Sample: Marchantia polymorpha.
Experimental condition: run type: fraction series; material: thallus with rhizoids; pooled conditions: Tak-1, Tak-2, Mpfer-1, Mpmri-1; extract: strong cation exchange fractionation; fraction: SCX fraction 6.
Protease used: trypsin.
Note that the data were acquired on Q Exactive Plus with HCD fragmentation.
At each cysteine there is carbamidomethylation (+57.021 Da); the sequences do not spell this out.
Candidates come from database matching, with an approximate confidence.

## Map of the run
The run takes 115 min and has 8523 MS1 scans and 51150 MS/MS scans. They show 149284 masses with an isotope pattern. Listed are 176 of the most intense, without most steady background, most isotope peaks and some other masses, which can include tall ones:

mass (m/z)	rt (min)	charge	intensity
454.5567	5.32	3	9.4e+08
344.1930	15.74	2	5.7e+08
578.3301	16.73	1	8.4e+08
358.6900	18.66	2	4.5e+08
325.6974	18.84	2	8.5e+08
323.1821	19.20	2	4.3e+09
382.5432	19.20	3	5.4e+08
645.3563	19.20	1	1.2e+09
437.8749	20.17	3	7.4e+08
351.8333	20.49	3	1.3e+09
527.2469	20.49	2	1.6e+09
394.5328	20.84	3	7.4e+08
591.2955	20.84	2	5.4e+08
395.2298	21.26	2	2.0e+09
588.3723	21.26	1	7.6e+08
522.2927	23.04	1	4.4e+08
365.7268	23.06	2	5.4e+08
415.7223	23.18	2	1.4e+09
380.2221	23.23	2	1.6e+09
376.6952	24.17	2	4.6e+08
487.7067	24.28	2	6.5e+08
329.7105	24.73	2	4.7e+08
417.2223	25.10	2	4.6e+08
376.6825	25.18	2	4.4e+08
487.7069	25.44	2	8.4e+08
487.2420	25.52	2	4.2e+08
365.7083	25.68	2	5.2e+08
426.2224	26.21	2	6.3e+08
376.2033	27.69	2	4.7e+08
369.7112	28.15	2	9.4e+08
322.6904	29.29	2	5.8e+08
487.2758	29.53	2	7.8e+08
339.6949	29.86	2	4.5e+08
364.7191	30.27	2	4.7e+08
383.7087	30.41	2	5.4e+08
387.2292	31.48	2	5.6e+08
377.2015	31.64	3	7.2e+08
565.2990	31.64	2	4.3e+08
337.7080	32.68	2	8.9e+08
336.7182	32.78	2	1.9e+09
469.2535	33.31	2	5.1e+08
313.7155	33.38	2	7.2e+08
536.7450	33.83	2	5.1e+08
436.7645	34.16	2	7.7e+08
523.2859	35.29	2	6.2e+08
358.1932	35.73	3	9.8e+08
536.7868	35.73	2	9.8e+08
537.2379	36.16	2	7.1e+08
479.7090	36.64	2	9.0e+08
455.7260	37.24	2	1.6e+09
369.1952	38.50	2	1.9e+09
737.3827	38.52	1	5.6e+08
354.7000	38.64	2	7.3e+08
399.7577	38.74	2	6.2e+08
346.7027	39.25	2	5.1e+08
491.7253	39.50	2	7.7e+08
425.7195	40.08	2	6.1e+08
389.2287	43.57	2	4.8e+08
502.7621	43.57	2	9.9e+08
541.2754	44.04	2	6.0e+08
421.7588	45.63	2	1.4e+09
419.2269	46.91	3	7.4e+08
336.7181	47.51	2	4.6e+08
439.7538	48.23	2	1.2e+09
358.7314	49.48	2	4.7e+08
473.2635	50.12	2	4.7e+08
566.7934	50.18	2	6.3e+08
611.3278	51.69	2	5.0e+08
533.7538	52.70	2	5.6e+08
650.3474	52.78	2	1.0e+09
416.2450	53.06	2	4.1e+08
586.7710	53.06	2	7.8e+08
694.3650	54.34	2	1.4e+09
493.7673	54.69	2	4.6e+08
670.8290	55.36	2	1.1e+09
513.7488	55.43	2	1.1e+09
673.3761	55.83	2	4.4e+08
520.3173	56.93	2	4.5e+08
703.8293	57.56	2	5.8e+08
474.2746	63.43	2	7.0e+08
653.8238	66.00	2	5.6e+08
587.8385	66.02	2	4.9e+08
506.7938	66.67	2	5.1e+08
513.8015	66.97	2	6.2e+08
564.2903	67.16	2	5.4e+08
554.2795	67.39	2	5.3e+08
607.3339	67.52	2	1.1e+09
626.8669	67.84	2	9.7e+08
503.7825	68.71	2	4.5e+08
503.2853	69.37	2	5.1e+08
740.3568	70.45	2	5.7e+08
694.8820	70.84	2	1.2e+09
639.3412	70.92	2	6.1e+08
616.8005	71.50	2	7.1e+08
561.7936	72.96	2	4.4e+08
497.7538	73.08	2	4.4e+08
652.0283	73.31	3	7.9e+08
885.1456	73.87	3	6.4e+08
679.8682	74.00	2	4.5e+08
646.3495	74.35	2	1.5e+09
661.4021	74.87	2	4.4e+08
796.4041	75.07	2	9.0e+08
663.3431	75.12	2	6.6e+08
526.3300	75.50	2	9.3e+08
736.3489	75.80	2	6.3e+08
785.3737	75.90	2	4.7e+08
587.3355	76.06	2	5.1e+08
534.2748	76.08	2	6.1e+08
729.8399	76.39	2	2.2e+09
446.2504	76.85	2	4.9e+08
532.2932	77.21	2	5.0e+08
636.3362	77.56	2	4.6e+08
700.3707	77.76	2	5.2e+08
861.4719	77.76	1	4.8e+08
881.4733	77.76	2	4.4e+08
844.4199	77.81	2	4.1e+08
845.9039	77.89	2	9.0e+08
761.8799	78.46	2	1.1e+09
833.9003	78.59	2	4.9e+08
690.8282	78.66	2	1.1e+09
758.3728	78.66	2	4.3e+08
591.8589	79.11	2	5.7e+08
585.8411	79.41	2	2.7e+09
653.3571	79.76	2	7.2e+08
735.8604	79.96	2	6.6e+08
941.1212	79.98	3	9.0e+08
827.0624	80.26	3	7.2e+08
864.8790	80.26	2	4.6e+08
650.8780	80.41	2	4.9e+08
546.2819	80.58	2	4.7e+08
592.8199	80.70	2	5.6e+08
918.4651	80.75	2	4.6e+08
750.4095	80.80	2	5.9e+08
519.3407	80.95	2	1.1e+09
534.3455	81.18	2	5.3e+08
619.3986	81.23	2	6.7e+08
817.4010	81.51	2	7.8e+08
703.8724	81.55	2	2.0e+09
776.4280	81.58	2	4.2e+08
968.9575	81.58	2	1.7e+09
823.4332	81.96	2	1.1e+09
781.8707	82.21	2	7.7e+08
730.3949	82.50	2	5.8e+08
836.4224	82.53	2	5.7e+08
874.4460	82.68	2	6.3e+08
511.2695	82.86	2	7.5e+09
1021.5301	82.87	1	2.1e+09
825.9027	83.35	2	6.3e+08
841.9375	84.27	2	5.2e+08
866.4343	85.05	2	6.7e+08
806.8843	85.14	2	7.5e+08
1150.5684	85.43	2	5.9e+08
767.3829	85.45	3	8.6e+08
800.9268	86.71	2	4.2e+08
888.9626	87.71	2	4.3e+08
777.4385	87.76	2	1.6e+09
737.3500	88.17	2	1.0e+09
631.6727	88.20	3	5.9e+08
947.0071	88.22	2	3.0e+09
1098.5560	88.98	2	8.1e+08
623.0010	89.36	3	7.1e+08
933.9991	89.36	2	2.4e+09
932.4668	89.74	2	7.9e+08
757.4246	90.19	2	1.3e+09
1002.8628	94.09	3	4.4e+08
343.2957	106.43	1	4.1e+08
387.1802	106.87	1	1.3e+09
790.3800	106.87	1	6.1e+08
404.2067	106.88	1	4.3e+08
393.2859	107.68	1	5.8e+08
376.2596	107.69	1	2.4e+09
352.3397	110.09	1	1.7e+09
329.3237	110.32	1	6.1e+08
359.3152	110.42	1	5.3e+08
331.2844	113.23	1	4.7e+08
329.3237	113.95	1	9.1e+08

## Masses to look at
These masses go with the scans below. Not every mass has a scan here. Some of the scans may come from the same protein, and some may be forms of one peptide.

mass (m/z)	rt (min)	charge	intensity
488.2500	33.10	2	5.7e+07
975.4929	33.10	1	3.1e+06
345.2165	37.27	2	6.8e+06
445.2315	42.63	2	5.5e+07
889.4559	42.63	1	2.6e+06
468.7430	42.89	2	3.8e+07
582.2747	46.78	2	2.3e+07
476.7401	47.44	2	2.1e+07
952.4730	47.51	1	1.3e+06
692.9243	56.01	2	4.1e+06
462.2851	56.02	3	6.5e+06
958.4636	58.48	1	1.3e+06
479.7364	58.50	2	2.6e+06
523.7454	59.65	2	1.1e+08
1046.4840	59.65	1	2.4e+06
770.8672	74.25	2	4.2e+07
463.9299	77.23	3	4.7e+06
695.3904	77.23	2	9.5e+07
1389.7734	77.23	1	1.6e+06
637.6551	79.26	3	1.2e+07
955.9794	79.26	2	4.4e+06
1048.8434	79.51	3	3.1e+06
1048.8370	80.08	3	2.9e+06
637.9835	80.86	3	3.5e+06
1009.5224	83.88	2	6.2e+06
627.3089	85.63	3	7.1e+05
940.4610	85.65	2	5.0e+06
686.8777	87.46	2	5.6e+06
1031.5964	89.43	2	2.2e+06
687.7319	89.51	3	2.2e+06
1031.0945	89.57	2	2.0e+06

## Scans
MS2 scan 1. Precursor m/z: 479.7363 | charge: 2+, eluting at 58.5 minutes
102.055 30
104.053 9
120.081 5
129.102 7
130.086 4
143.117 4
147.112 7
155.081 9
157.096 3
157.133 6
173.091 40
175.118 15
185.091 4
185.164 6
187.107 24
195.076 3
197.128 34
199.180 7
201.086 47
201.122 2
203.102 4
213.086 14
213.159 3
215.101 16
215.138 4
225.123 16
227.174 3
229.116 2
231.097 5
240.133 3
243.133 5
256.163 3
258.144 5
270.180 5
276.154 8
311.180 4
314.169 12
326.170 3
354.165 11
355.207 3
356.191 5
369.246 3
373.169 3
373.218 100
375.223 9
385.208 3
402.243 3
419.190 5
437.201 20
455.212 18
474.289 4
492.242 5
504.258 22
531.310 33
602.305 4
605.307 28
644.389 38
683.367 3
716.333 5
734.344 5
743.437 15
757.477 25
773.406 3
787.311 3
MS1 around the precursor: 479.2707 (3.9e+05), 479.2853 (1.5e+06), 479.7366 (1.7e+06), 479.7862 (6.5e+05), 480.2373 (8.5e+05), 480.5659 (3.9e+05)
Suggested sequence: [-17.0265]-QLETMPTR
P(correct): 99%
Source protein: Large ribosomal subunit protein uL10c (AXG93_1544s1130, A0A176VQZ5)
Interpreted peaks:
175.118	y1
373.218	y3
504.258	y4
605.307	y5
734.344	y6
225.123	b2
354.165	b3
455.212	b4
355.207	y3-H2O
356.191	y3-NH3
716.333	y6-H2O
437.201	b4-H2O
197.128	a2
326.170	a3
102.055	imm E
104.053	imm M
Probably co-isolated: AEILGVVEK [z=2] - y1 147.112, b2 201.086, y2 276.154, b3 314.169, y3 375.223, y4 474.289, y5 531.310, y7 757.477

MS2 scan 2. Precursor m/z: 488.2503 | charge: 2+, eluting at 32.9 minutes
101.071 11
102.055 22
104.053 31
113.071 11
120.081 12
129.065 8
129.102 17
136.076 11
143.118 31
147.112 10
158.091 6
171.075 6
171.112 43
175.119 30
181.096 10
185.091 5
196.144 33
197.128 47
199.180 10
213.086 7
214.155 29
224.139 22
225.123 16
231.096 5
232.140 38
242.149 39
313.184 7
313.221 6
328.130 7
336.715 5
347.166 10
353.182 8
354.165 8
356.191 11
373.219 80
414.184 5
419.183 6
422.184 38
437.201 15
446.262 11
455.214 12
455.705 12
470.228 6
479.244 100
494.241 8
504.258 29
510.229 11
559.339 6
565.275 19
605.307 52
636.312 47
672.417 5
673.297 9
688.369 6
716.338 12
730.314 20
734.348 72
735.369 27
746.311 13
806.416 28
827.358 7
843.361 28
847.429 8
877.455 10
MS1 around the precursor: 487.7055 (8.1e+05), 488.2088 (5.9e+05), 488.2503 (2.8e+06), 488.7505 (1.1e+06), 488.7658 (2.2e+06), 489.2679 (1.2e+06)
Compared with scan 1, the neutral mass is about 17.03 Da heavier. The peaks in common include that scan's y1, y3, y4, y5 and y6. Shifted by that mass: scan 1's b2 to 242.149.
Suggested sequence: QLETMPTR
P(correct): 99%
Source protein: Large ribosomal subunit protein uL10c (AXG93_1544s1130, A0A176VQZ5)
Interpreted peaks:
175.119	y1
373.219	y3
504.258	y4
605.307	y5
734.348	y6
847.429	y7
242.149	b2
158.091	y1-NH3
356.191	y3-NH3
716.338	y6-H2O
224.139	b2-H2O
225.123	b2-NH3
353.182	b3-H2O
354.165	b3-NH3
455.214	b4-NH3
101.071	a1
214.155	a2
479.244	p-H2O(2+)
213.086	internal-ET-H2O
231.096	internal-ET
102.055	imm E
104.053	imm M
Probably co-isolated: VAAVAATMSR [z=2] - b2 171.112, y4 494.241, y5 565.275, y6 636.312, y8 806.416, y9 877.455

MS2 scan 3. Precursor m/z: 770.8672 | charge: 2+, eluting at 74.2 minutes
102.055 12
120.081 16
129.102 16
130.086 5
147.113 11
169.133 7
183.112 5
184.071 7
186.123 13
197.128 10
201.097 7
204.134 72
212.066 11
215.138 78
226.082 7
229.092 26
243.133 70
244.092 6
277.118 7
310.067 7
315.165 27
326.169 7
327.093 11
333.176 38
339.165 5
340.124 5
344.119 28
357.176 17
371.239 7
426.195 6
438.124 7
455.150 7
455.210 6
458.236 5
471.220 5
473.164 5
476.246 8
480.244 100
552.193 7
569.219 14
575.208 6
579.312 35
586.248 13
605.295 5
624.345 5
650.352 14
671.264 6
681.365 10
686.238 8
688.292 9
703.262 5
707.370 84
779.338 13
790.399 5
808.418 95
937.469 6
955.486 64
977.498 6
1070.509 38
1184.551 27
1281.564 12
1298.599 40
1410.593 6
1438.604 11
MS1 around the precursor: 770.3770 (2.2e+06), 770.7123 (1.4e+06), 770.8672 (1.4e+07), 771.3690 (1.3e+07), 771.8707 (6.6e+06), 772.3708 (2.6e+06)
Suggested sequence: LENNDFTGAVFEGK
P(correct): 99%
Source protein: Large ribosomal subunit protein uL10c (AXG93_1544s1130, A0A176VQZ5)
Interpreted peaks:
147.113	y1
204.134	y2
333.176	y3
480.244	y4
579.312	y5
650.352	y6
707.370	y7
808.418	y8
955.486	y9
1070.509	y10
1184.551	y11
1298.599	y12
243.133	b2
357.176	b3
471.220	b4
586.248	b5
129.102	y1-H2O
130.086	y1-NH3
186.123	y2-H2O
315.165	y3-H2O
937.469	y9-H2O
1281.564	y12-NH3
339.165	b3-H2O
569.219	b5-NH3
215.138	a2
201.097	internal-NN-CO
226.082	internal-EN-H2O
229.092	internal-NN
244.092	internal-EN
277.118	internal-FE
344.119	internal-NND
473.164	internal-ENND
102.055	imm E
120.081	imm F

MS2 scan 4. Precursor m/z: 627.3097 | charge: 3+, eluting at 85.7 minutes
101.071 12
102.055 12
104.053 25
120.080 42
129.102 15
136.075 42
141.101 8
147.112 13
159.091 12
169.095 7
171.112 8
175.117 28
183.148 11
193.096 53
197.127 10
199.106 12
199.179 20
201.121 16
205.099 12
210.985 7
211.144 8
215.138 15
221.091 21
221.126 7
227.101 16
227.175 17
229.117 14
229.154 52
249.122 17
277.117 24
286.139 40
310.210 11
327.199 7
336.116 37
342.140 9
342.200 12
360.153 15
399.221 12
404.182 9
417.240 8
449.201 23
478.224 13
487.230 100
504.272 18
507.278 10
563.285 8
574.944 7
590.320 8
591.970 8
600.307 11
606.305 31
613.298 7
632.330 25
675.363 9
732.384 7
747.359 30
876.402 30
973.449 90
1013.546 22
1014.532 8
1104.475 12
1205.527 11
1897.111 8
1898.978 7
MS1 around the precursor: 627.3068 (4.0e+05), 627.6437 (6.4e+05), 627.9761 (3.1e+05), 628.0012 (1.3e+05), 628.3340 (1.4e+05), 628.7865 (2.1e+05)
Suggested sequence: GYDLILTMPEDQSIER
P(correct): 99%
Source protein: Cysteine synthase (AXG93_1913s1090, A0A176WIG9)
Interpreted peaks:
175.117	y1
417.240	y3
504.272	y4
632.330	y5
747.359	y6
876.402	y7
973.449	y8
487.230	y8(2+)
1104.475	y9
1205.527	y10
221.091	b2
336.116	b3
449.201	b4
675.363	b6
478.224	y8-H2O(2+)
193.096	a2
197.127	internal-LT-H2O
199.106	internal-PE-CO
199.179	internal-LI-CO
201.121	internal-SI
215.138	internal-LT
227.101	internal-PE
227.175	internal-LI
229.117	internal-DL
342.200	internal-DLI
101.071	imm Q
102.055	imm E
104.053	imm M
136.075	imm Y

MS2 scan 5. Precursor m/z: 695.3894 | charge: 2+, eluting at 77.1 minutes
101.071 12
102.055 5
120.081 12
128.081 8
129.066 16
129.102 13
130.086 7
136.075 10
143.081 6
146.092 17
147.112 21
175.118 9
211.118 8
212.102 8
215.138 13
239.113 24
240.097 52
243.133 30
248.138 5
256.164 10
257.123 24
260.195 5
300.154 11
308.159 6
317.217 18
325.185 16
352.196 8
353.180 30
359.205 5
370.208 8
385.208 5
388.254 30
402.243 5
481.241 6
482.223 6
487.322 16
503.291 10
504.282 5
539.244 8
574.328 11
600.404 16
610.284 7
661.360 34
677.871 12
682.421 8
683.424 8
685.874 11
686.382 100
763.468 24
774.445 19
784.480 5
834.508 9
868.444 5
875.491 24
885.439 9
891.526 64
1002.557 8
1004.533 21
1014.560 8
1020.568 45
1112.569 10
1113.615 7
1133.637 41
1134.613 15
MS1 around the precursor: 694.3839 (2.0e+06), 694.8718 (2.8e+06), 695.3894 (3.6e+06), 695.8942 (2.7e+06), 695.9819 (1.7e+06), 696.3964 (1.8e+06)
Suggested sequence: QQLEGAYLVAGIK
P(correct): 99%
Source protein: Large ribosomal subunit protein uL10c (AXG93_1544s1130, A0A176VQZ5)
Interpreted peaks:
147.112	y1
260.195	y2
317.217	y3
388.254	y4
487.322	y5
600.404	y6
763.468	y7
834.508	y8
891.526	y9
1020.568	y10
257.123	b2
370.208	b3
129.102	y1-H2O
130.086	y1-NH3
1002.557	y10-H2O
239.113	b2-H2O
240.097	b2-NH3
352.196	b3-H2O
353.180	b3-NH3
481.241	b4-H2O
482.223	b4-NH3
539.244	b5-NH3
610.284	b6-NH3
885.439	b8-H2O
1112.569	b11-H2O
101.071	a1
686.382	p-H2O(2+)
129.066	internal-GA
215.138	internal-LE-CO
243.133	internal-LE
300.154	internal-LEG
102.055	imm E
136.075	imm Y
Probably co-isolated: AAIEETLSATLNR [z=2] - b2 143.081, y1 175.118, b3 256.164, b4 385.208, y3 402.243, y4 503.291, y5 574.328, y6 661.360, y7 774.445, y8 875.491, y9 1004.533

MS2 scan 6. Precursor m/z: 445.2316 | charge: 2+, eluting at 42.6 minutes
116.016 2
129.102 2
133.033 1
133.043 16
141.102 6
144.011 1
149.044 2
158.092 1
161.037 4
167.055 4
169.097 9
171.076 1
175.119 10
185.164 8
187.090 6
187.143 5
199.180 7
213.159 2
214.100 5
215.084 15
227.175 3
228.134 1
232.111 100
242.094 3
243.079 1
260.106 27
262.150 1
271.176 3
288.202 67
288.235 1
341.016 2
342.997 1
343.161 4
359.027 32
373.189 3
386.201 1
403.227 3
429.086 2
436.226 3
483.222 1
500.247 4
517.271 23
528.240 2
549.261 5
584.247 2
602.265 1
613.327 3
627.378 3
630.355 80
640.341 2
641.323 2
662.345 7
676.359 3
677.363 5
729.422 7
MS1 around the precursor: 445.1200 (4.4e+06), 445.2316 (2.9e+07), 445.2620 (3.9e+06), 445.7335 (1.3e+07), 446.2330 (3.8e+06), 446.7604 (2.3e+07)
Suggested sequence: CVINDIR
P(correct): 99%
Source protein: Uncharacterized protein (AXG93_1200s1770, A0A176WLQ5)
Interpreted peaks:
175.119	y1
288.202	y2
403.227	y3
517.271	y4
630.355	y5
729.422	y6
260.106	b2
373.189	b3
158.092	y1-NH3
271.176	y2-NH3
386.201	y3-NH3
500.247	y4-NH3
613.327	y5-NH3
242.094	b2-H2O
584.247	b5-H2O
133.043	a1
232.111	a2
436.226	p-H2O(2+)
185.164	internal-VI-CO
213.159	internal-VI
228.134	internal-IN
343.161	internal-IND

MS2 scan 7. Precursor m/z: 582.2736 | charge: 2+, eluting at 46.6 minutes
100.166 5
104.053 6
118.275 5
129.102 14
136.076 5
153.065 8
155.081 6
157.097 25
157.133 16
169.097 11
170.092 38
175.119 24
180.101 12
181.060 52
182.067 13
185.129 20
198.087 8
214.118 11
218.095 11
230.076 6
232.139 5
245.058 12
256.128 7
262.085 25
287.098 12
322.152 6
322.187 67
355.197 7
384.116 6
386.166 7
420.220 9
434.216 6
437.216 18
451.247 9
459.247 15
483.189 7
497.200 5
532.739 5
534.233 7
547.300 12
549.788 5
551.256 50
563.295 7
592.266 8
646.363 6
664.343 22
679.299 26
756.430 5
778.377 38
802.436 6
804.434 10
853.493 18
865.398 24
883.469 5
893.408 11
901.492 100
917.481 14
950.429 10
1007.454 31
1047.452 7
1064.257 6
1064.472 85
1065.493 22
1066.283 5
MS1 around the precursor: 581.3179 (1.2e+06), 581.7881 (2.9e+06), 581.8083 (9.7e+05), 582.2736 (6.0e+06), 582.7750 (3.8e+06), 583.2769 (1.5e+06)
Suggested sequence: VGGGDNLNDFR
P(correct): 99%
Source protein: Uncharacterized protein (AXG93_1200s1770, A0A176WLQ5)
Interpreted peaks:
175.119	y1
322.187	y2
437.216	y3
551.256	y4
664.343	y5
778.377	y6
893.408	y7
950.429	y8
1007.454	y9
1064.472	y10
532.739	y10(2+)
157.097	b2
214.118	b3
386.166	b5
534.233	y4-NH3
1047.452	y10-NH3
129.102	a2
230.076	internal-DN
287.098	internal-GDN
Probably co-isolated: NM[+15.9949]PGTVIAMGR [z=2] - y2 232.139, b2 262.085, y4 434.216, y5 547.300, y8 804.434, y9 901.492

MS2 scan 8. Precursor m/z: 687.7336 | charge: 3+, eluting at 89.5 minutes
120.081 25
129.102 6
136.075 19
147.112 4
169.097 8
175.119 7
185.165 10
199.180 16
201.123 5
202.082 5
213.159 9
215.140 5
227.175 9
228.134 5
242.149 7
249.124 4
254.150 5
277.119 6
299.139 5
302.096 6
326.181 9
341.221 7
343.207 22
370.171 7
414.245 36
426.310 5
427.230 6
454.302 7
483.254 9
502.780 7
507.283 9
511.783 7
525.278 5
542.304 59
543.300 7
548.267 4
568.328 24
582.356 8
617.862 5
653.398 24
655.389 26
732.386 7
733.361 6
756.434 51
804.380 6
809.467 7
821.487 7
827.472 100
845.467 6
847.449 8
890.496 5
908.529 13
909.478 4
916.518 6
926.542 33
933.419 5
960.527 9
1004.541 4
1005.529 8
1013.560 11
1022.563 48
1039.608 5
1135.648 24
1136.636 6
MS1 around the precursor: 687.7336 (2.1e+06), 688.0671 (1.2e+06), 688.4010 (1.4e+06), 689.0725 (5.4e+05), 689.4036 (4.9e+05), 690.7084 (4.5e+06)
Suggested sequence: LLGGLQAPASNLVATLQAPAR
P(correct): 99%
Source protein: Large ribosomal subunit protein uL10c (AXG93_1544s1130, A0A176VQZ5)
Interpreted peaks:
175.119	y1
343.207	y3
414.245	y4
542.304	y5
655.389	y6
756.434	y7
827.472	y8
926.542	y9
227.175	b2
341.221	b4
454.302	b5
582.356	b6
653.398	b7
821.487	b9
1022.563	b11
1135.648	b12
326.181	y3-NH3
525.278	y5-NH3
809.467	y8-H2O
1136.636	y11-NH3
568.328	y11-H2O(2+)
1005.529	b11-NH3
199.180	a2
426.310	a5
169.097	internal-AP
185.165	internal-LV-CO
202.082	internal-SN
213.159	internal-LV
215.140	internal-TL
228.134	internal-NL
242.149	internal-LQ
370.171	internal-PASN
483.254	internal-PASNL

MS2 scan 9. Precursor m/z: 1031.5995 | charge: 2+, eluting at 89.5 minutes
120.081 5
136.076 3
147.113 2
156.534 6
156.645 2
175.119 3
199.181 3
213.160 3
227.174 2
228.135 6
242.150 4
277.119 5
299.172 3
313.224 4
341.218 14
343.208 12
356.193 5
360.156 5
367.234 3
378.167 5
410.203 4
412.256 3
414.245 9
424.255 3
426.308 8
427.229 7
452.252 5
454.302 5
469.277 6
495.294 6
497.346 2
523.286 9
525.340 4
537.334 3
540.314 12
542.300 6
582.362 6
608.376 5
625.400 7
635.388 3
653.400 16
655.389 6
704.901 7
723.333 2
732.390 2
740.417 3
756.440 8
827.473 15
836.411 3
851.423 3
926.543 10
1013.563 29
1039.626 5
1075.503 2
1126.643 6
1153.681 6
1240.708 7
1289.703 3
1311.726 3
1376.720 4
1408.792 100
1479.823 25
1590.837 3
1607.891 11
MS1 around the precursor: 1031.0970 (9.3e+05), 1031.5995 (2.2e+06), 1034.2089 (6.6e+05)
Suggested sequence: LLGGLQAPASNLVATLQAPAR picked at isotope +1
P(correct): 99%
Source protein: Large ribosomal subunit protein uL10c (AXG93_1544s1130, A0A176VQZ5)
Interpreted peaks:
175.119	y1
343.208	y3
414.245	y4
542.300	y5
655.389	y6
756.440	y7
827.473	y8
926.543	y9
1039.626	y10
1153.681	y11
1240.708	y12
1311.726	y13
1408.792	y14
704.901	y14(2+)
1479.823	y15
740.417	y15(2+)
1607.891	y16
227.174	b2
341.218	b4
454.302	b5
582.362	b6
653.400	b7
635.388	b7-H2O
199.181	a2
313.224	a4
426.308	a5
625.400	a7
213.160	internal-LV
228.135	internal-NL
242.150	internal-LQ
299.172	internal-GLQ
356.193	internal-GGLQ

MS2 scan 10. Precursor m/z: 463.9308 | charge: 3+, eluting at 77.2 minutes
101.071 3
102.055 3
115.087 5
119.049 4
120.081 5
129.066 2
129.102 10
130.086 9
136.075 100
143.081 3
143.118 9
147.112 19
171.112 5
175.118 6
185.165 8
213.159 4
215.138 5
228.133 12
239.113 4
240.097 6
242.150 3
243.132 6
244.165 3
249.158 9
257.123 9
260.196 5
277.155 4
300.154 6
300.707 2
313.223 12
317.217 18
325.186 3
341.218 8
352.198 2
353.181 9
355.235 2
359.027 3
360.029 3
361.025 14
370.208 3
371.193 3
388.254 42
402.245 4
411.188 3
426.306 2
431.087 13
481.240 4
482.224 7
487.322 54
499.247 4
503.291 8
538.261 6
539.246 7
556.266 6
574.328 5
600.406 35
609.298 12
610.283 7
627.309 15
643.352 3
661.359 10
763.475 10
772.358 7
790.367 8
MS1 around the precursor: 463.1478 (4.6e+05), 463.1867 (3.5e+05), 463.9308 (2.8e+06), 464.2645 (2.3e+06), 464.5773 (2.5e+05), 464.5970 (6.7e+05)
The same neutral mass as scan 5, at another charge and at about the same time. The peaks in common include scan 5's b3, y1, y2, y3, y4, y5, y6 and y7.
Suggested sequence: QQLEGAYLVAGIK
P(correct): 99%
Source protein: Large ribosomal subunit protein uL10c (AXG93_1544s1130, A0A176VQZ5)
Interpreted peaks:
147.112	y1
260.196	y2
317.217	y3
388.254	y4
487.322	y5
244.165	y5(2+)
600.406	y6
300.707	y6(2+)
763.475	y7
257.123	b2
370.208	b3
499.247	b4
556.266	b5
627.309	b6
790.367	b7
129.102	y1-H2O
130.086	y1-NH3
239.113	b2-H2O
240.097	b2-NH3
352.198	b3-H2O
353.181	b3-NH3
481.240	b4-H2O
482.224	b4-NH3
538.261	b5-H2O
539.246	b5-NH3
609.298	b6-H2O
610.283	b6-NH3
772.358	b7-H2O
101.071	a1
129.066	internal-GA
143.118	internal-VA-CO
171.112	internal-VA
185.165	internal-LV-CO
213.159	internal-LV
215.138	internal-LE-CO
228.133	internal-VAG
242.150	internal-QL
243.132	internal-LE
249.158	internal-YL-CO
277.155	internal-YL
300.154	internal-LEG
341.218	internal-LVAG
371.193	internal-QLE
102.055	imm E
136.075	imm Y
Probably co-isolated: AAIEETLSATLNR [z=3] - b2 143.081, y1 175.118, y3 402.245, y4 503.291, y5 574.328, y6 661.359

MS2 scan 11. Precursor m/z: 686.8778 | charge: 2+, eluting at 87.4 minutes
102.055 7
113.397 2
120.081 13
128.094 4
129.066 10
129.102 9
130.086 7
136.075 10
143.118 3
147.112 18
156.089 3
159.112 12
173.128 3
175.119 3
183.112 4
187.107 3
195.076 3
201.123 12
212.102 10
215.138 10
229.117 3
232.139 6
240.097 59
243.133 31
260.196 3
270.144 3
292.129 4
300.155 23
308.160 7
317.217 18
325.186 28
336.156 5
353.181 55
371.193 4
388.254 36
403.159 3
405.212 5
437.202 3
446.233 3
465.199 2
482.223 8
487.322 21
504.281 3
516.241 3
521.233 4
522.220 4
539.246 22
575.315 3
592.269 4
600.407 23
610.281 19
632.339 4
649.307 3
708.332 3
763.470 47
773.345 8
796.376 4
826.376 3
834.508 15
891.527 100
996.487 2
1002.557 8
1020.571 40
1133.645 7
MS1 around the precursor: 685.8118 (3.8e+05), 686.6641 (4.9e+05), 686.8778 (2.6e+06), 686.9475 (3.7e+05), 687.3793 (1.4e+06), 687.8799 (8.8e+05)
Compared with scan 5, the neutral mass is about 17.02 Da lighter. Shared peaks include scan 5's y3, y4, y5, y6, y7, y8, y9 and y10. Moved by the same mass: that scan's b2 to 240.097, b3 to 353.181.
Suggested sequence: [-17.0265]-QQLEGAYLVAGIK
P(correct): 99%
Source protein: Large ribosomal subunit protein uL10c (AXG93_1544s1130, A0A176VQZ5)
Interpreted peaks:
147.112	y1
260.196	y2
317.217	y3
388.254	y4
487.322	y5
600.407	y6
763.470	y7
834.508	y8
891.527	y9
1020.571	y10
1133.645	y11
240.097	b2
353.181	b3
482.223	b4
539.246	b5
610.281	b6
773.345	b7
129.102	y1-H2O
130.086	y1-NH3
1002.557	y10-H2O
336.156	b3-NH3
465.199	b4-NH3
521.233	b5-H2O
522.220	b5-NH3
592.269	b6-H2O
212.102	a2
325.186	a3
129.066	internal-GA
215.138	internal-LE-CO
243.133	internal-LE
292.129	internal-GAY
300.155	internal-LEG
371.193	internal-QLE
405.212	internal-GAYL
102.055	imm E
136.075	imm Y

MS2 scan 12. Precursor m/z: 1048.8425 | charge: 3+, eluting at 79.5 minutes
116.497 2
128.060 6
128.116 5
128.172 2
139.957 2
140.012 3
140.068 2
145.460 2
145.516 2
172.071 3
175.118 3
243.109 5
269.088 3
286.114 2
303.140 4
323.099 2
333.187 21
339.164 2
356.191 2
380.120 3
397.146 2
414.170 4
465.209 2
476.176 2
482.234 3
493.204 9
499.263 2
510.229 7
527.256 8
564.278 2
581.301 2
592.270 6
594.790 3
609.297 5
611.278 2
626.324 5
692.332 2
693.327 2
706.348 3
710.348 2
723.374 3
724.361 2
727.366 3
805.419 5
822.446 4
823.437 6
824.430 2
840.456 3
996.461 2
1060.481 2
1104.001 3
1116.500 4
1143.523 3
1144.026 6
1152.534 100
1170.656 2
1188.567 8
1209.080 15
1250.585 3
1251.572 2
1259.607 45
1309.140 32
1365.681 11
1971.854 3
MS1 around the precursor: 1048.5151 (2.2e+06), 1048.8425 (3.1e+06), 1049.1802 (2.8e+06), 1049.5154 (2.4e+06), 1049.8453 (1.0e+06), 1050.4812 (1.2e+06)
Suggested sequence: GNNQLVTLPSGALSCINTDGTNGRGPTDGTR picked at isotope +1
P(correct): 90%
Source protein: Uncharacterized protein (AXG93_1200s1770, A0A176WLQ5)
Interpreted peaks:
175.118	y1
333.187	y3
1188.567	y12
594.790	y12(2+)
996.461	y19(2+)
1060.481	y21(2+)
1104.001	y22(2+)
1152.534	y23(2+)
1209.080	y24(2+)
1259.607	y25(2+)
1309.140	y26(2+)
1365.681	y27(2+)
172.071	b2
286.114	b3
414.170	b4
527.256	b5
626.324	b6
727.366	b7
840.456	b8
1143.523	y23-H2O(2+)
1144.026	y23-NH3(2+)
1250.585	y25-H2O(2+)
269.088	b3-NH3
397.146	b4-NH3
510.229	b5-NH3
609.297	b6-NH3
710.348	b7-NH3
822.446	b8-H2O
823.437	b8-NH3
499.263	a5
243.109	internal-NQ
356.191	internal-NQL

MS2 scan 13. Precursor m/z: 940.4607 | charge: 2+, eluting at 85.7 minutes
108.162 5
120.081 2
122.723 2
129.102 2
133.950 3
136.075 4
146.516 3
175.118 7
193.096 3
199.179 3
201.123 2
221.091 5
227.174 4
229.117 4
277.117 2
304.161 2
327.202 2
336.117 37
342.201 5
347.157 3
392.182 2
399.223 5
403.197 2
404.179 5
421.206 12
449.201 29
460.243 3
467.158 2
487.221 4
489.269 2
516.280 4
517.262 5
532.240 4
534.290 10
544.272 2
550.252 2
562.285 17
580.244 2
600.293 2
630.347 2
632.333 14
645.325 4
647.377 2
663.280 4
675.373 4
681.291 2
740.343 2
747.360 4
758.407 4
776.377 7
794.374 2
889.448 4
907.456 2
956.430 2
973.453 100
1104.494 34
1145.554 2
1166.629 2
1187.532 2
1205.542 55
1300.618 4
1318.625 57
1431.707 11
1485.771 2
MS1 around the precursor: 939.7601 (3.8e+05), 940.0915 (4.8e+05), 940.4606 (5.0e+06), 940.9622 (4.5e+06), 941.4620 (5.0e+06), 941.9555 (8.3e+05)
Same neutral mass as scan 4, at another charge and at about the same time. Recurring here: scan 4's b4, b6, y1, y5, y6, y8, y9 and y10.
Suggested sequence: GYDLILTMPEDQSIER
P(correct): 99%
Source protein: Cysteine synthase (AXG93_1913s1090, A0A176WIG9)
Interpreted peaks:
175.118	y1
304.161	y2
632.333	y5
747.360	y6
973.453	y8
1104.494	y9
1205.542	y10
1318.625	y11
1431.707	y12
221.091	b2
336.117	b3
449.201	b4
562.285	b5
675.373	b6
907.456	b8
956.430	y8-NH3
1187.532	y10-H2O
1300.618	y11-H2O
544.272	b5-H2O
758.407	b7-H2O
889.448	b8-H2O
193.096	a2
421.206	a4
534.290	a5
647.377	a6
199.179	internal-LI-CO
201.123	internal-SI
227.174	internal-LI
229.117	internal-DL
342.201	internal-DLI
392.182	internal-YDL
136.075	imm Y

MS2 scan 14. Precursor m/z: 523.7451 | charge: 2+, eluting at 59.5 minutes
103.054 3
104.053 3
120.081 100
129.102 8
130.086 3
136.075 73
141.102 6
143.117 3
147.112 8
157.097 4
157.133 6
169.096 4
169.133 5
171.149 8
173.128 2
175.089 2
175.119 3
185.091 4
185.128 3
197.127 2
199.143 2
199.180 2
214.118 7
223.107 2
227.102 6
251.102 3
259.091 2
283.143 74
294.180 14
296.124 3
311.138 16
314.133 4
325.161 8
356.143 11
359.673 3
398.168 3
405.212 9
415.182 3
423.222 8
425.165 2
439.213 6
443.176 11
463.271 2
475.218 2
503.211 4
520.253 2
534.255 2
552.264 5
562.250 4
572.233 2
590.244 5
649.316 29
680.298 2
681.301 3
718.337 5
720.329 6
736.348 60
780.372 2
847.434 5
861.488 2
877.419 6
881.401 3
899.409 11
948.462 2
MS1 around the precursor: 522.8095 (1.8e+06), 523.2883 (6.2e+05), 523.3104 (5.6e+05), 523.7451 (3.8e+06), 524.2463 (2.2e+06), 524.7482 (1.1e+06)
Suggested sequence: FYSPEEFK
P(correct): 99%
Source protein: Large ribosomal subunit protein uL10c (AXG93_1544s1130, A0A176VQZ5)
Interpreted peaks:
147.112	y1
294.180	y2
423.222	y3
552.264	y4
649.316	y5
325.161	y5(2+)
736.348	y6
899.409	y7
311.138	b2
398.168	b3
129.102	y1-H2O
130.086	y1-NH3
405.212	y3-H2O
534.255	y4-H2O
718.337	y6-H2O
359.673	y6-H2O(2+)
881.401	y7-H2O
283.143	a2
157.097	internal-SP-CO
185.091	internal-SP
223.107	internal-YS-CO
227.102	internal-PE
251.102	internal-YS
259.091	internal-EE
296.124	internal-SPE-H2O
314.133	internal-SPE
356.143	internal-PEE
443.176	internal-SPEE
503.211	internal-PEEF
120.081	imm F
136.075	imm Y

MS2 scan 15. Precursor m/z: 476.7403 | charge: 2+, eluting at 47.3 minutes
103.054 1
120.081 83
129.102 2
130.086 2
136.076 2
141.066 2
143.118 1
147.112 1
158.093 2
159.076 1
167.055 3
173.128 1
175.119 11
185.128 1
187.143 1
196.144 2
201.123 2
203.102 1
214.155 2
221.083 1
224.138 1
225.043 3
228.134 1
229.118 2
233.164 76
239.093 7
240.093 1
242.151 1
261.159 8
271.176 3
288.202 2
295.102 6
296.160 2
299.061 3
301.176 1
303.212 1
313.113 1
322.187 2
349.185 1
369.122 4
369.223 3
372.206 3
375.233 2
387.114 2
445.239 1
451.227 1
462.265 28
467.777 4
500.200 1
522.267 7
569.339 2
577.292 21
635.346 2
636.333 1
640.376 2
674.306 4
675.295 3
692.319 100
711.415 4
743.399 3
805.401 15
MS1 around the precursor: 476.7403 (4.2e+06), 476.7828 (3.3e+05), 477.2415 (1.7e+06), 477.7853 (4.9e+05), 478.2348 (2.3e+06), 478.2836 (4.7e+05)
Suggested sequence: FIDDSSLR
P(correct): 99%
Source protein: Cysteine synthase (AXG93_1913s1090, A0A176WIG9)
Interpreted peaks:
175.119	y1
288.202	y2
375.233	y3
462.265	y4
577.292	y5
692.319	y6
805.401	y7
261.159	b2
158.093	y1-NH3
271.176	y2-NH3
445.239	y4-NH3
674.306	y6-H2O
675.295	y6-NH3
233.164	a2
173.128	internal-SL-CO
201.123	internal-SL
229.118	internal-ID
120.081	imm F

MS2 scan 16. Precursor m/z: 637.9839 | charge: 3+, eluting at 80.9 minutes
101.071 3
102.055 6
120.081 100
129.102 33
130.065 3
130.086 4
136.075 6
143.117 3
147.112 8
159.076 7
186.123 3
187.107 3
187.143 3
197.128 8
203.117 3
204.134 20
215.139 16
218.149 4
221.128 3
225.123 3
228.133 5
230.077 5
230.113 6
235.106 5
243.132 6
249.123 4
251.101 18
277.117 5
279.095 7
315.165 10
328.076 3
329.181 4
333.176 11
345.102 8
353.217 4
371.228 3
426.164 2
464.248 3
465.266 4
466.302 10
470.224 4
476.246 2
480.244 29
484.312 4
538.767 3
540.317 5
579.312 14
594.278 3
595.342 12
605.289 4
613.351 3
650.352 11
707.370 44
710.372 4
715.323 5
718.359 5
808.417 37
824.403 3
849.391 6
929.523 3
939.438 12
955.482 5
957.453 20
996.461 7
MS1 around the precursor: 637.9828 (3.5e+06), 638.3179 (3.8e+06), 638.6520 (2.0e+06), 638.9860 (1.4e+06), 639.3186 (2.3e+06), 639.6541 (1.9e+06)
Compared with scan 3, the neutral mass is about 371.21 Da heavier. The peaks in common include that scan's y2, y3, y4, y5, y6, y7, y8 and y9. Shifted by that mass: that scan's b5 to 957.453 (b8 here).
Suggested sequence: ELKLEN[+0.9840]NDFTGAVFEGK
P(correct): 80%
Lower-ranked matches: ELKLENN[+0.9840]DFTGAVFEGK 20%
Source protein: Large ribosomal subunit protein uL10c (AXG93_1544s1130, A0A176VQZ5)
Interpreted peaks, assuming the first:
147.112	y1
204.134	y2
333.176	y3
480.244	y4
579.312	y5
650.352	y6
707.370	y7
808.417	y8
955.482	y9
243.132	b2
371.228	b3
484.312	b4
613.351	b5
957.453	b8
129.102	y1-H2O
130.086	y1-NH3
186.123	y2-H2O
187.107	y2-NH3
315.165	y3-H2O
225.123	b2-H2O
353.217	b3-H2O
466.302	b4-H2O
595.342	b5-H2O
710.372	b6-H2O
824.403	b7-H2O
939.438	b8-H2O
470.224	b8-H2O(2+)
594.278	b10-H2O(2+)
102.055	a1
215.139	a2
159.076	internal-TG
221.128	internal-FT-CO
228.133	internal-GAV
230.077	internal-N[+0.9840]N
230.113	internal-TGA
249.123	internal-FT
277.117	internal-FE
329.181	internal-TGAV
345.102	internal-N[+0.9840]ND
120.081	imm F

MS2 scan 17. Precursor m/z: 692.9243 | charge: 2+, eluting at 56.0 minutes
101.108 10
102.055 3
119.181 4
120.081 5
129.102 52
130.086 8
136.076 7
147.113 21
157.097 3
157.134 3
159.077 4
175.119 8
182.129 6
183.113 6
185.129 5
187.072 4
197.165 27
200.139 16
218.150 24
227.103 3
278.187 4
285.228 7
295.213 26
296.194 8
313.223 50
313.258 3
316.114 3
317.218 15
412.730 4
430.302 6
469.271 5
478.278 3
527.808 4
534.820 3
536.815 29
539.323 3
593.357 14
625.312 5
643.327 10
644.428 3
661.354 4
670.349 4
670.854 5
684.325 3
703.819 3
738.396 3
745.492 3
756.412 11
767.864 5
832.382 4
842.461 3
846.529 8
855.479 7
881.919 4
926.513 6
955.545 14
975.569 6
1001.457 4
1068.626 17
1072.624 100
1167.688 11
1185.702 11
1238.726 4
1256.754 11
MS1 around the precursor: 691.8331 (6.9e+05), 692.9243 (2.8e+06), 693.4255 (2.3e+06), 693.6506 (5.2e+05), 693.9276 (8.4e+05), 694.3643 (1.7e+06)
Suggested sequence: KALPETTTLIVAK
P(correct): 99%
Source protein: Large ribosomal subunit protein uL10c (AXG93_1544s1130, A0A176VQZ5)
Interpreted peaks:
147.113	y1
218.150	y2
317.218	y3
430.302	y4
644.428	y6
846.529	y8
975.569	y9
1072.624	y10
536.815	y10(2+)
1185.702	y11
593.357	y11(2+)
1256.754	y12
200.139	b2
313.223	b3
539.323	b5
842.461	b8
955.545	b9
478.278	b9(2+)
1068.626	b10
534.820	b10(2+)
1167.688	b11
1238.726	b12
129.102	y1-H2O
130.086	y1-NH3
527.808	y10-H2O(2+)
182.129	b2-H2O
183.113	b2-NH3
295.213	b3-H2O
296.194	b3-NH3
412.730	b8-H2O(2+)
469.271	b9-H2O(2+)
101.108	a1
285.228	a3
157.134	internal-AL-CO
185.129	internal-AL
227.103	internal-PE
643.327	internal-PETTTL
102.055	imm E

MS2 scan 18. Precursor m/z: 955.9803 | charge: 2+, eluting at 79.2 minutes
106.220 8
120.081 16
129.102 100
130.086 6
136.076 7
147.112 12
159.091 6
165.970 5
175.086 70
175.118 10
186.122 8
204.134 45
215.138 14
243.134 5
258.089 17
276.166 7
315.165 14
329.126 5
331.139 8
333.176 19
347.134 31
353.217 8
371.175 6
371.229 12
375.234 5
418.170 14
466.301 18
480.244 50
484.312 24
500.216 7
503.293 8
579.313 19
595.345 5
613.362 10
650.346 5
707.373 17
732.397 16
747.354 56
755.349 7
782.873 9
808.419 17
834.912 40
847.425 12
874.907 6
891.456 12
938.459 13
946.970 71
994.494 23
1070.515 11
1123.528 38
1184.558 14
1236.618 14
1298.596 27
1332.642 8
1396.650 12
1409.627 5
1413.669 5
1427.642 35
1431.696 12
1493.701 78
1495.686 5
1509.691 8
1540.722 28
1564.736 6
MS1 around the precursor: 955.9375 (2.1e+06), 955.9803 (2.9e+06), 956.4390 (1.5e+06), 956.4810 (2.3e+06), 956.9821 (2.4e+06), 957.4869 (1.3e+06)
Compared with scan 3, the neutral mass is about 370.23 Da heavier. Shared peaks include scan 3's y4, y5, y6, y7, y8, y10, y11 and y12. Moved by the same mass: that scan's b2 to 613.362 (b5 here).
Suggested sequence: ELKLENNDFTGAVFEGK
P(correct): 99%
Source protein: Large ribosomal subunit protein uL10c (AXG93_1544s1130, A0A176VQZ5)
Interpreted peaks:
147.112	y1
204.134	y2
333.176	y3
480.244	y4
579.313	y5
650.346	y6
707.373	y7
808.419	y8
1070.515	y10
1184.558	y11
1298.596	y12
1427.642	y13
1540.722	y14
834.912	y15(2+)
891.456	y16(2+)
243.134	b2
371.229	b3
484.312	b4
613.362	b5
1332.642	b12
1431.696	b13
129.102	y1-H2O
130.086	y1-NH3
186.122	y2-H2O
315.165	y3-H2O
1409.627	y13-H2O
353.217	b3-H2O
466.301	b4-H2O
595.345	b5-H2O
938.459	b8-H2O
215.138	a2
946.970	p-H2O(2+)
120.081	imm F

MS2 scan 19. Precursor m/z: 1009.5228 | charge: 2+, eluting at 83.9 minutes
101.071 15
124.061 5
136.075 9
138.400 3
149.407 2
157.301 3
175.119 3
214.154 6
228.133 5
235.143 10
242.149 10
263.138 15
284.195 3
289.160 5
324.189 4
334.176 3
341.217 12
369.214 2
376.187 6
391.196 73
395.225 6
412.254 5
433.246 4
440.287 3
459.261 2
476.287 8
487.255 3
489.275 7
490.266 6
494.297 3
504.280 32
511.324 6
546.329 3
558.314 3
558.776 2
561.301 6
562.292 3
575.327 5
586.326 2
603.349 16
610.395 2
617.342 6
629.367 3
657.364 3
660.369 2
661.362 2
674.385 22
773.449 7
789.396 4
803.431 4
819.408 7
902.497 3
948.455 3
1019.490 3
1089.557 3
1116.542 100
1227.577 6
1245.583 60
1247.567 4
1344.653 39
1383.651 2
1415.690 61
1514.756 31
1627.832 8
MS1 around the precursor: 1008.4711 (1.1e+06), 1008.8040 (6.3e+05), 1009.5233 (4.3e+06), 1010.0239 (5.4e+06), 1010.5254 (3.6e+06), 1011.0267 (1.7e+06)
Suggested sequence: YVQIVAVEPAECAVLSGGR
P(correct): 99%
Source protein: Cysteine synthase (AXG93_1913s1090, A0A176WIG9)
Interpreted peaks:
175.119	y1
289.160	y3
489.275	y5
819.408	y8
948.455	y9
1019.490	y10
1116.542	y11
558.776	y11(2+)
1245.583	y12
1344.653	y13
1415.690	y14
1514.756	y15
1627.832	y16
263.138	b2
391.196	b3
504.280	b4
603.349	b5
674.385	b6
773.449	b7
902.497	b8
1227.577	y12-H2O
487.255	b4-NH3
586.326	b5-NH3
657.364	b6-NH3
235.143	a2
476.287	a4
214.154	internal-QI-CO
228.133	internal-VQ
242.149	internal-QI
284.195	internal-IVA
341.217	internal-VQI
412.254	internal-QIVA
440.287	internal-VQIV
101.071	imm Q
136.075	imm Y

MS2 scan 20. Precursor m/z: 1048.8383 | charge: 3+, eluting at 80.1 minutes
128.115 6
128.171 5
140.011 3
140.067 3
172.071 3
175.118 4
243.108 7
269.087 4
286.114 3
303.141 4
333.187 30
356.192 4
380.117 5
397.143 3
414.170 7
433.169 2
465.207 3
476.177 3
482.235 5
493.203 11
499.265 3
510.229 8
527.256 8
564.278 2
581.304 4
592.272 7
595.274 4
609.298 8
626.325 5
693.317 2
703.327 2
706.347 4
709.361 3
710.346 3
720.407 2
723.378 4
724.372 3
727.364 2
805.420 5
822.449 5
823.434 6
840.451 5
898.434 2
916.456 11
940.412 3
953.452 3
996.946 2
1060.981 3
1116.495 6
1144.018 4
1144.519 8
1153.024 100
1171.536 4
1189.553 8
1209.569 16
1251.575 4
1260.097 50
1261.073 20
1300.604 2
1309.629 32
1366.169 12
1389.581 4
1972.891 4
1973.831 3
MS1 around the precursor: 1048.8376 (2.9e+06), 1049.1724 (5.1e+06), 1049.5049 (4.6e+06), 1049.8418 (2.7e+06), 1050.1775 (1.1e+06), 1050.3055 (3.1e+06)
Suggested sequence: GNNQLVTLPSGALSCINTDGTN[+0.9840]GRGPTDGTR
P(correct): 95%
Source protein: Uncharacterized protein (AXG93_1200s1770, A0A176WLQ5)
Interpreted peaks:
175.118	y1
333.187	y3
703.327	y7
916.456	y9
1189.553	y12
595.274	y12(2+)
940.412	y18(2+)
996.946	y19(2+)
1060.981	y21(2+)
1153.024	y23(2+)
1209.569	y24(2+)
1260.097	y25(2+)
1309.629	y26(2+)
1366.169	y27(2+)
172.071	b2
286.114	b3
414.170	b4
527.256	b5
626.325	b6
727.364	b7
840.451	b8
1171.536	y12-H2O
1144.018	y23-H2O(2+)
1144.519	y23-NH3(2+)
1251.575	y25-NH3(2+)
1300.604	y26-H2O(2+)
269.087	b3-NH3
397.143	b4-NH3
510.229	b5-NH3
609.298	b6-NH3
709.361	b7-H2O
710.346	b7-NH3
822.449	b8-H2O
823.434	b8-NH3
243.108	internal-NQ
356.192	internal-NQL

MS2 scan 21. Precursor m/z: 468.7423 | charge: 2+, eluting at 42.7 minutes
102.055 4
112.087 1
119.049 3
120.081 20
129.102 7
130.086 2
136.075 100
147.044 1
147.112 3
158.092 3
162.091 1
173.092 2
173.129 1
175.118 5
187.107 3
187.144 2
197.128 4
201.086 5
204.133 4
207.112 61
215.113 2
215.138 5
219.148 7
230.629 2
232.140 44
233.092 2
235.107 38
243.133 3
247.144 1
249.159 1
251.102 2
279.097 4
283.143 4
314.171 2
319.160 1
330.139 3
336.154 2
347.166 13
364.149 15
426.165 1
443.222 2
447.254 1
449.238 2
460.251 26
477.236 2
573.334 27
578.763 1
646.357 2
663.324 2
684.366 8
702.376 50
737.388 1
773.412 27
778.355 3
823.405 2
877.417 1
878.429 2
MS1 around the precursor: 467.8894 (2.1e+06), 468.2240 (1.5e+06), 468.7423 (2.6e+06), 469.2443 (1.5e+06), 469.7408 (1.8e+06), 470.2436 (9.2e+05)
Suggested sequence: SFELGAQGK
P(correct): 45%
Interpreted peaks:
147.112	y1
204.133	y2
460.251	y5
230.629	y5(2+)
573.334	y6
702.376	y7
235.107	b2
364.149	b3
477.236	b4
129.102	y1-H2O
130.086	y1-NH3
187.107	y2-NH3
443.222	y5-NH3
684.366	y7-H2O
207.112	a2
336.154	a3
449.238	a4
215.138	internal-EL-CO
243.133	internal-EL
102.055	imm E
120.081	imm F
Probably co-isolated: VFYDVDTDKDGK [z=3] - b2 247.144, y3 319.160, y4 447.254, y6 663.324, y7 778.355

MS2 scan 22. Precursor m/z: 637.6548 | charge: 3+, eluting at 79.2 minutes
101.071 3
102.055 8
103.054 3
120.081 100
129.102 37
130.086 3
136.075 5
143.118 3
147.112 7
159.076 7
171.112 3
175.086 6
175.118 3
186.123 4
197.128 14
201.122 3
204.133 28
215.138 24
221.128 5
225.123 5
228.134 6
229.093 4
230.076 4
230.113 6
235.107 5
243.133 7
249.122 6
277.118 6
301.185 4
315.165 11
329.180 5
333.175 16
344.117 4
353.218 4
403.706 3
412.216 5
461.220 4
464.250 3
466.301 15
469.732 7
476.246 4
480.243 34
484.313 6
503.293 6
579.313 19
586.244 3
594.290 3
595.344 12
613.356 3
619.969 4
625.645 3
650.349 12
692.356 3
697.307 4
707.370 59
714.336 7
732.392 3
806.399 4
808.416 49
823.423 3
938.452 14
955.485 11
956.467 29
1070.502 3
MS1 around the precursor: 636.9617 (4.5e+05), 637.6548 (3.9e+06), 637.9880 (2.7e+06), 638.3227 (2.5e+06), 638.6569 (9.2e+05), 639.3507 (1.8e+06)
Same neutral mass as scan 18, at another charge and at about the same time. Shared peaks include scan 18's y2, y3, y4, y5, y6, y7, y8 and y10.
Suggested sequence: ELKLENNDFTGAVFEGK
P(correct): 99%
Source protein: Large ribosomal subunit protein uL10c (AXG93_1544s1130, A0A176VQZ5)
Interpreted peaks:
147.112	y1
204.133	y2
333.175	y3
480.243	y4
579.313	y5
650.349	y6
707.370	y7
808.416	y8
955.485	y9
1070.502	y10
243.133	b2
484.313	b4
613.356	b5
956.467	b8
129.102	y1-H2O
130.086	y1-NH3
186.123	y2-H2O
315.165	y3-H2O
225.123	b2-H2O
353.218	b3-H2O
466.301	b4-H2O
595.344	b5-H2O
823.423	b7-H2O
412.216	b7-H2O(2+)
938.452	b8-H2O
469.732	b8-H2O(2+)
102.055	a1
215.138	a2
143.118	internal-AV-CO
159.076	internal-TG
171.112	internal-AV
221.128	internal-FT-CO
228.134	internal-GAV
229.093	internal-NN
230.076	internal-ND
230.113	internal-TGA
249.122	internal-FT
277.118	internal-FE
329.180	internal-TGAV
344.117	internal-NND
120.081	imm F

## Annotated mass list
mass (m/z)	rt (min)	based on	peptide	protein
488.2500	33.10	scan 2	QLETMPTR	Large ribosomal subunit protein uL10c (A0A176VQZ5)
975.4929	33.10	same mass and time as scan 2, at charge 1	QLETMPTR	Large ribosomal subunit protein uL10c (A0A176VQZ5)
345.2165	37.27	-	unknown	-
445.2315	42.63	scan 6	CVINDIR	Uncharacterized protein (A0A176WLQ5)
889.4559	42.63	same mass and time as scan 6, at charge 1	CVINDIR	Uncharacterized protein (A0A176WLQ5)
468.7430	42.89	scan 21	SFELGAQGK (only a guess)	-
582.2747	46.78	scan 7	VGGGDNLNDFR	Uncharacterized protein (A0A176WLQ5)
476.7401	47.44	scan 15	FIDDSSLR	Cysteine synthase (A0A176WIG9)
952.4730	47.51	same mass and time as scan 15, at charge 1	FIDDSSLR	Cysteine synthase (A0A176WIG9)
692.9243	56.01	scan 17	KALPETTTLIVAK	Large ribosomal subunit protein uL10c (A0A176VQZ5)
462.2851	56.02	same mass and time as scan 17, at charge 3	KALPETTTLIVAK	Large ribosomal subunit protein uL10c (A0A176VQZ5)
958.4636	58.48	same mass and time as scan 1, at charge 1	[-17.0265]-QLETMPTR	Large ribosomal subunit protein uL10c (A0A176VQZ5)
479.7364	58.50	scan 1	[-17.0265]-QLETMPTR	Large ribosomal subunit protein uL10c (A0A176VQZ5)
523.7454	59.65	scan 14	FYSPEEFK	Large ribosomal subunit protein uL10c (A0A176VQZ5)
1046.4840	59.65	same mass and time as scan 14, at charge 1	FYSPEEFK	Large ribosomal subunit protein uL10c (A0A176VQZ5)
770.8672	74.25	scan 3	LENNDFTGAVFEGK	Large ribosomal subunit protein uL10c (A0A176VQZ5)
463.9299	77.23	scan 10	QQLEGAYLVAGIK	Large ribosomal subunit protein uL10c (A0A176VQZ5)
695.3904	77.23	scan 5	QQLEGAYLVAGIK	Large ribosomal subunit protein uL10c (A0A176VQZ5)
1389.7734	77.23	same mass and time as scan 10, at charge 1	QQLEGAYLVAGIK	Large ribosomal subunit protein uL10c (A0A176VQZ5)
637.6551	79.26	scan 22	ELKLENNDFTGAVFEGK	Large ribosomal subunit protein uL10c (A0A176VQZ5)
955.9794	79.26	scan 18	ELKLENNDFTGAVFEGK	Large ribosomal subunit protein uL10c (A0A176VQZ5)
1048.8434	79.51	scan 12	GNNQLVTLPSGALSCINTDGTNGRGPTDGTR picked at isotope +1	Uncharacterized protein (A0A176WLQ5)
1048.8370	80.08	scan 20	GNNQLVTLPSGALSCINTDGTN[+0.9840]GRGPTDGTR	Uncharacterized protein (A0A176WLQ5)
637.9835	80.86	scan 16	ELKLEN[+0.9840]NDFTGAVFEGK (site uncertain)	Large ribosomal subunit protein uL10c (A0A176VQZ5)
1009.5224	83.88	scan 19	YVQIVAVEPAECAVLSGGR	Cysteine synthase (A0A176WIG9)
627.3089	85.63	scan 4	GYDLILTMPEDQSIER	Cysteine synthase (A0A176WIG9)
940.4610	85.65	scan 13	GYDLILTMPEDQSIER	Cysteine synthase (A0A176WIG9)
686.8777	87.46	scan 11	[-17.0265]-QQLEGAYLVAGIK	Large ribosomal subunit protein uL10c (A0A176VQZ5)
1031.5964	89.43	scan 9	LLGGLQAPASNLVATLQAPAR picked at isotope +1	Large ribosomal subunit protein uL10c (A0A176VQZ5)
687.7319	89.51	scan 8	LLGGLQAPASNLVATLQAPAR	Large ribosomal subunit protein uL10c (A0A176VQZ5)
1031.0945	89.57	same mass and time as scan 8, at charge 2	LLGGLQAPASNLVATLQAPAR	Large ribosomal subunit protein uL10c (A0A176VQZ5)

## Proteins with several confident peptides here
- Scans 1, 2, 3, 5, 8, 9, 10, 11, 14, 16, 17, 18 and 22: 7 peptides of Large ribosomal subunit protein uL10c (AXG93_1544s1130, A0A176VQZ5). These scans cover residues 79-91, 105-117, 164-196 and 203-223 of its 382 residues.
- Scans 4, 13, 15 and 19: 3 peptides of Cysteine synthase (AXG93_1913s1090, A0A176WIG9). These scans cover residues 128-135, 237-252 and 346-364 of its 494 residues.
- Scans 6, 7, 12 and 20: 3 peptides of Uncharacterized protein (AXG93_1200s1770, A0A176WLQ5). These scans cover residues 133-143, 149-155 and 160-190 of its 399 residues.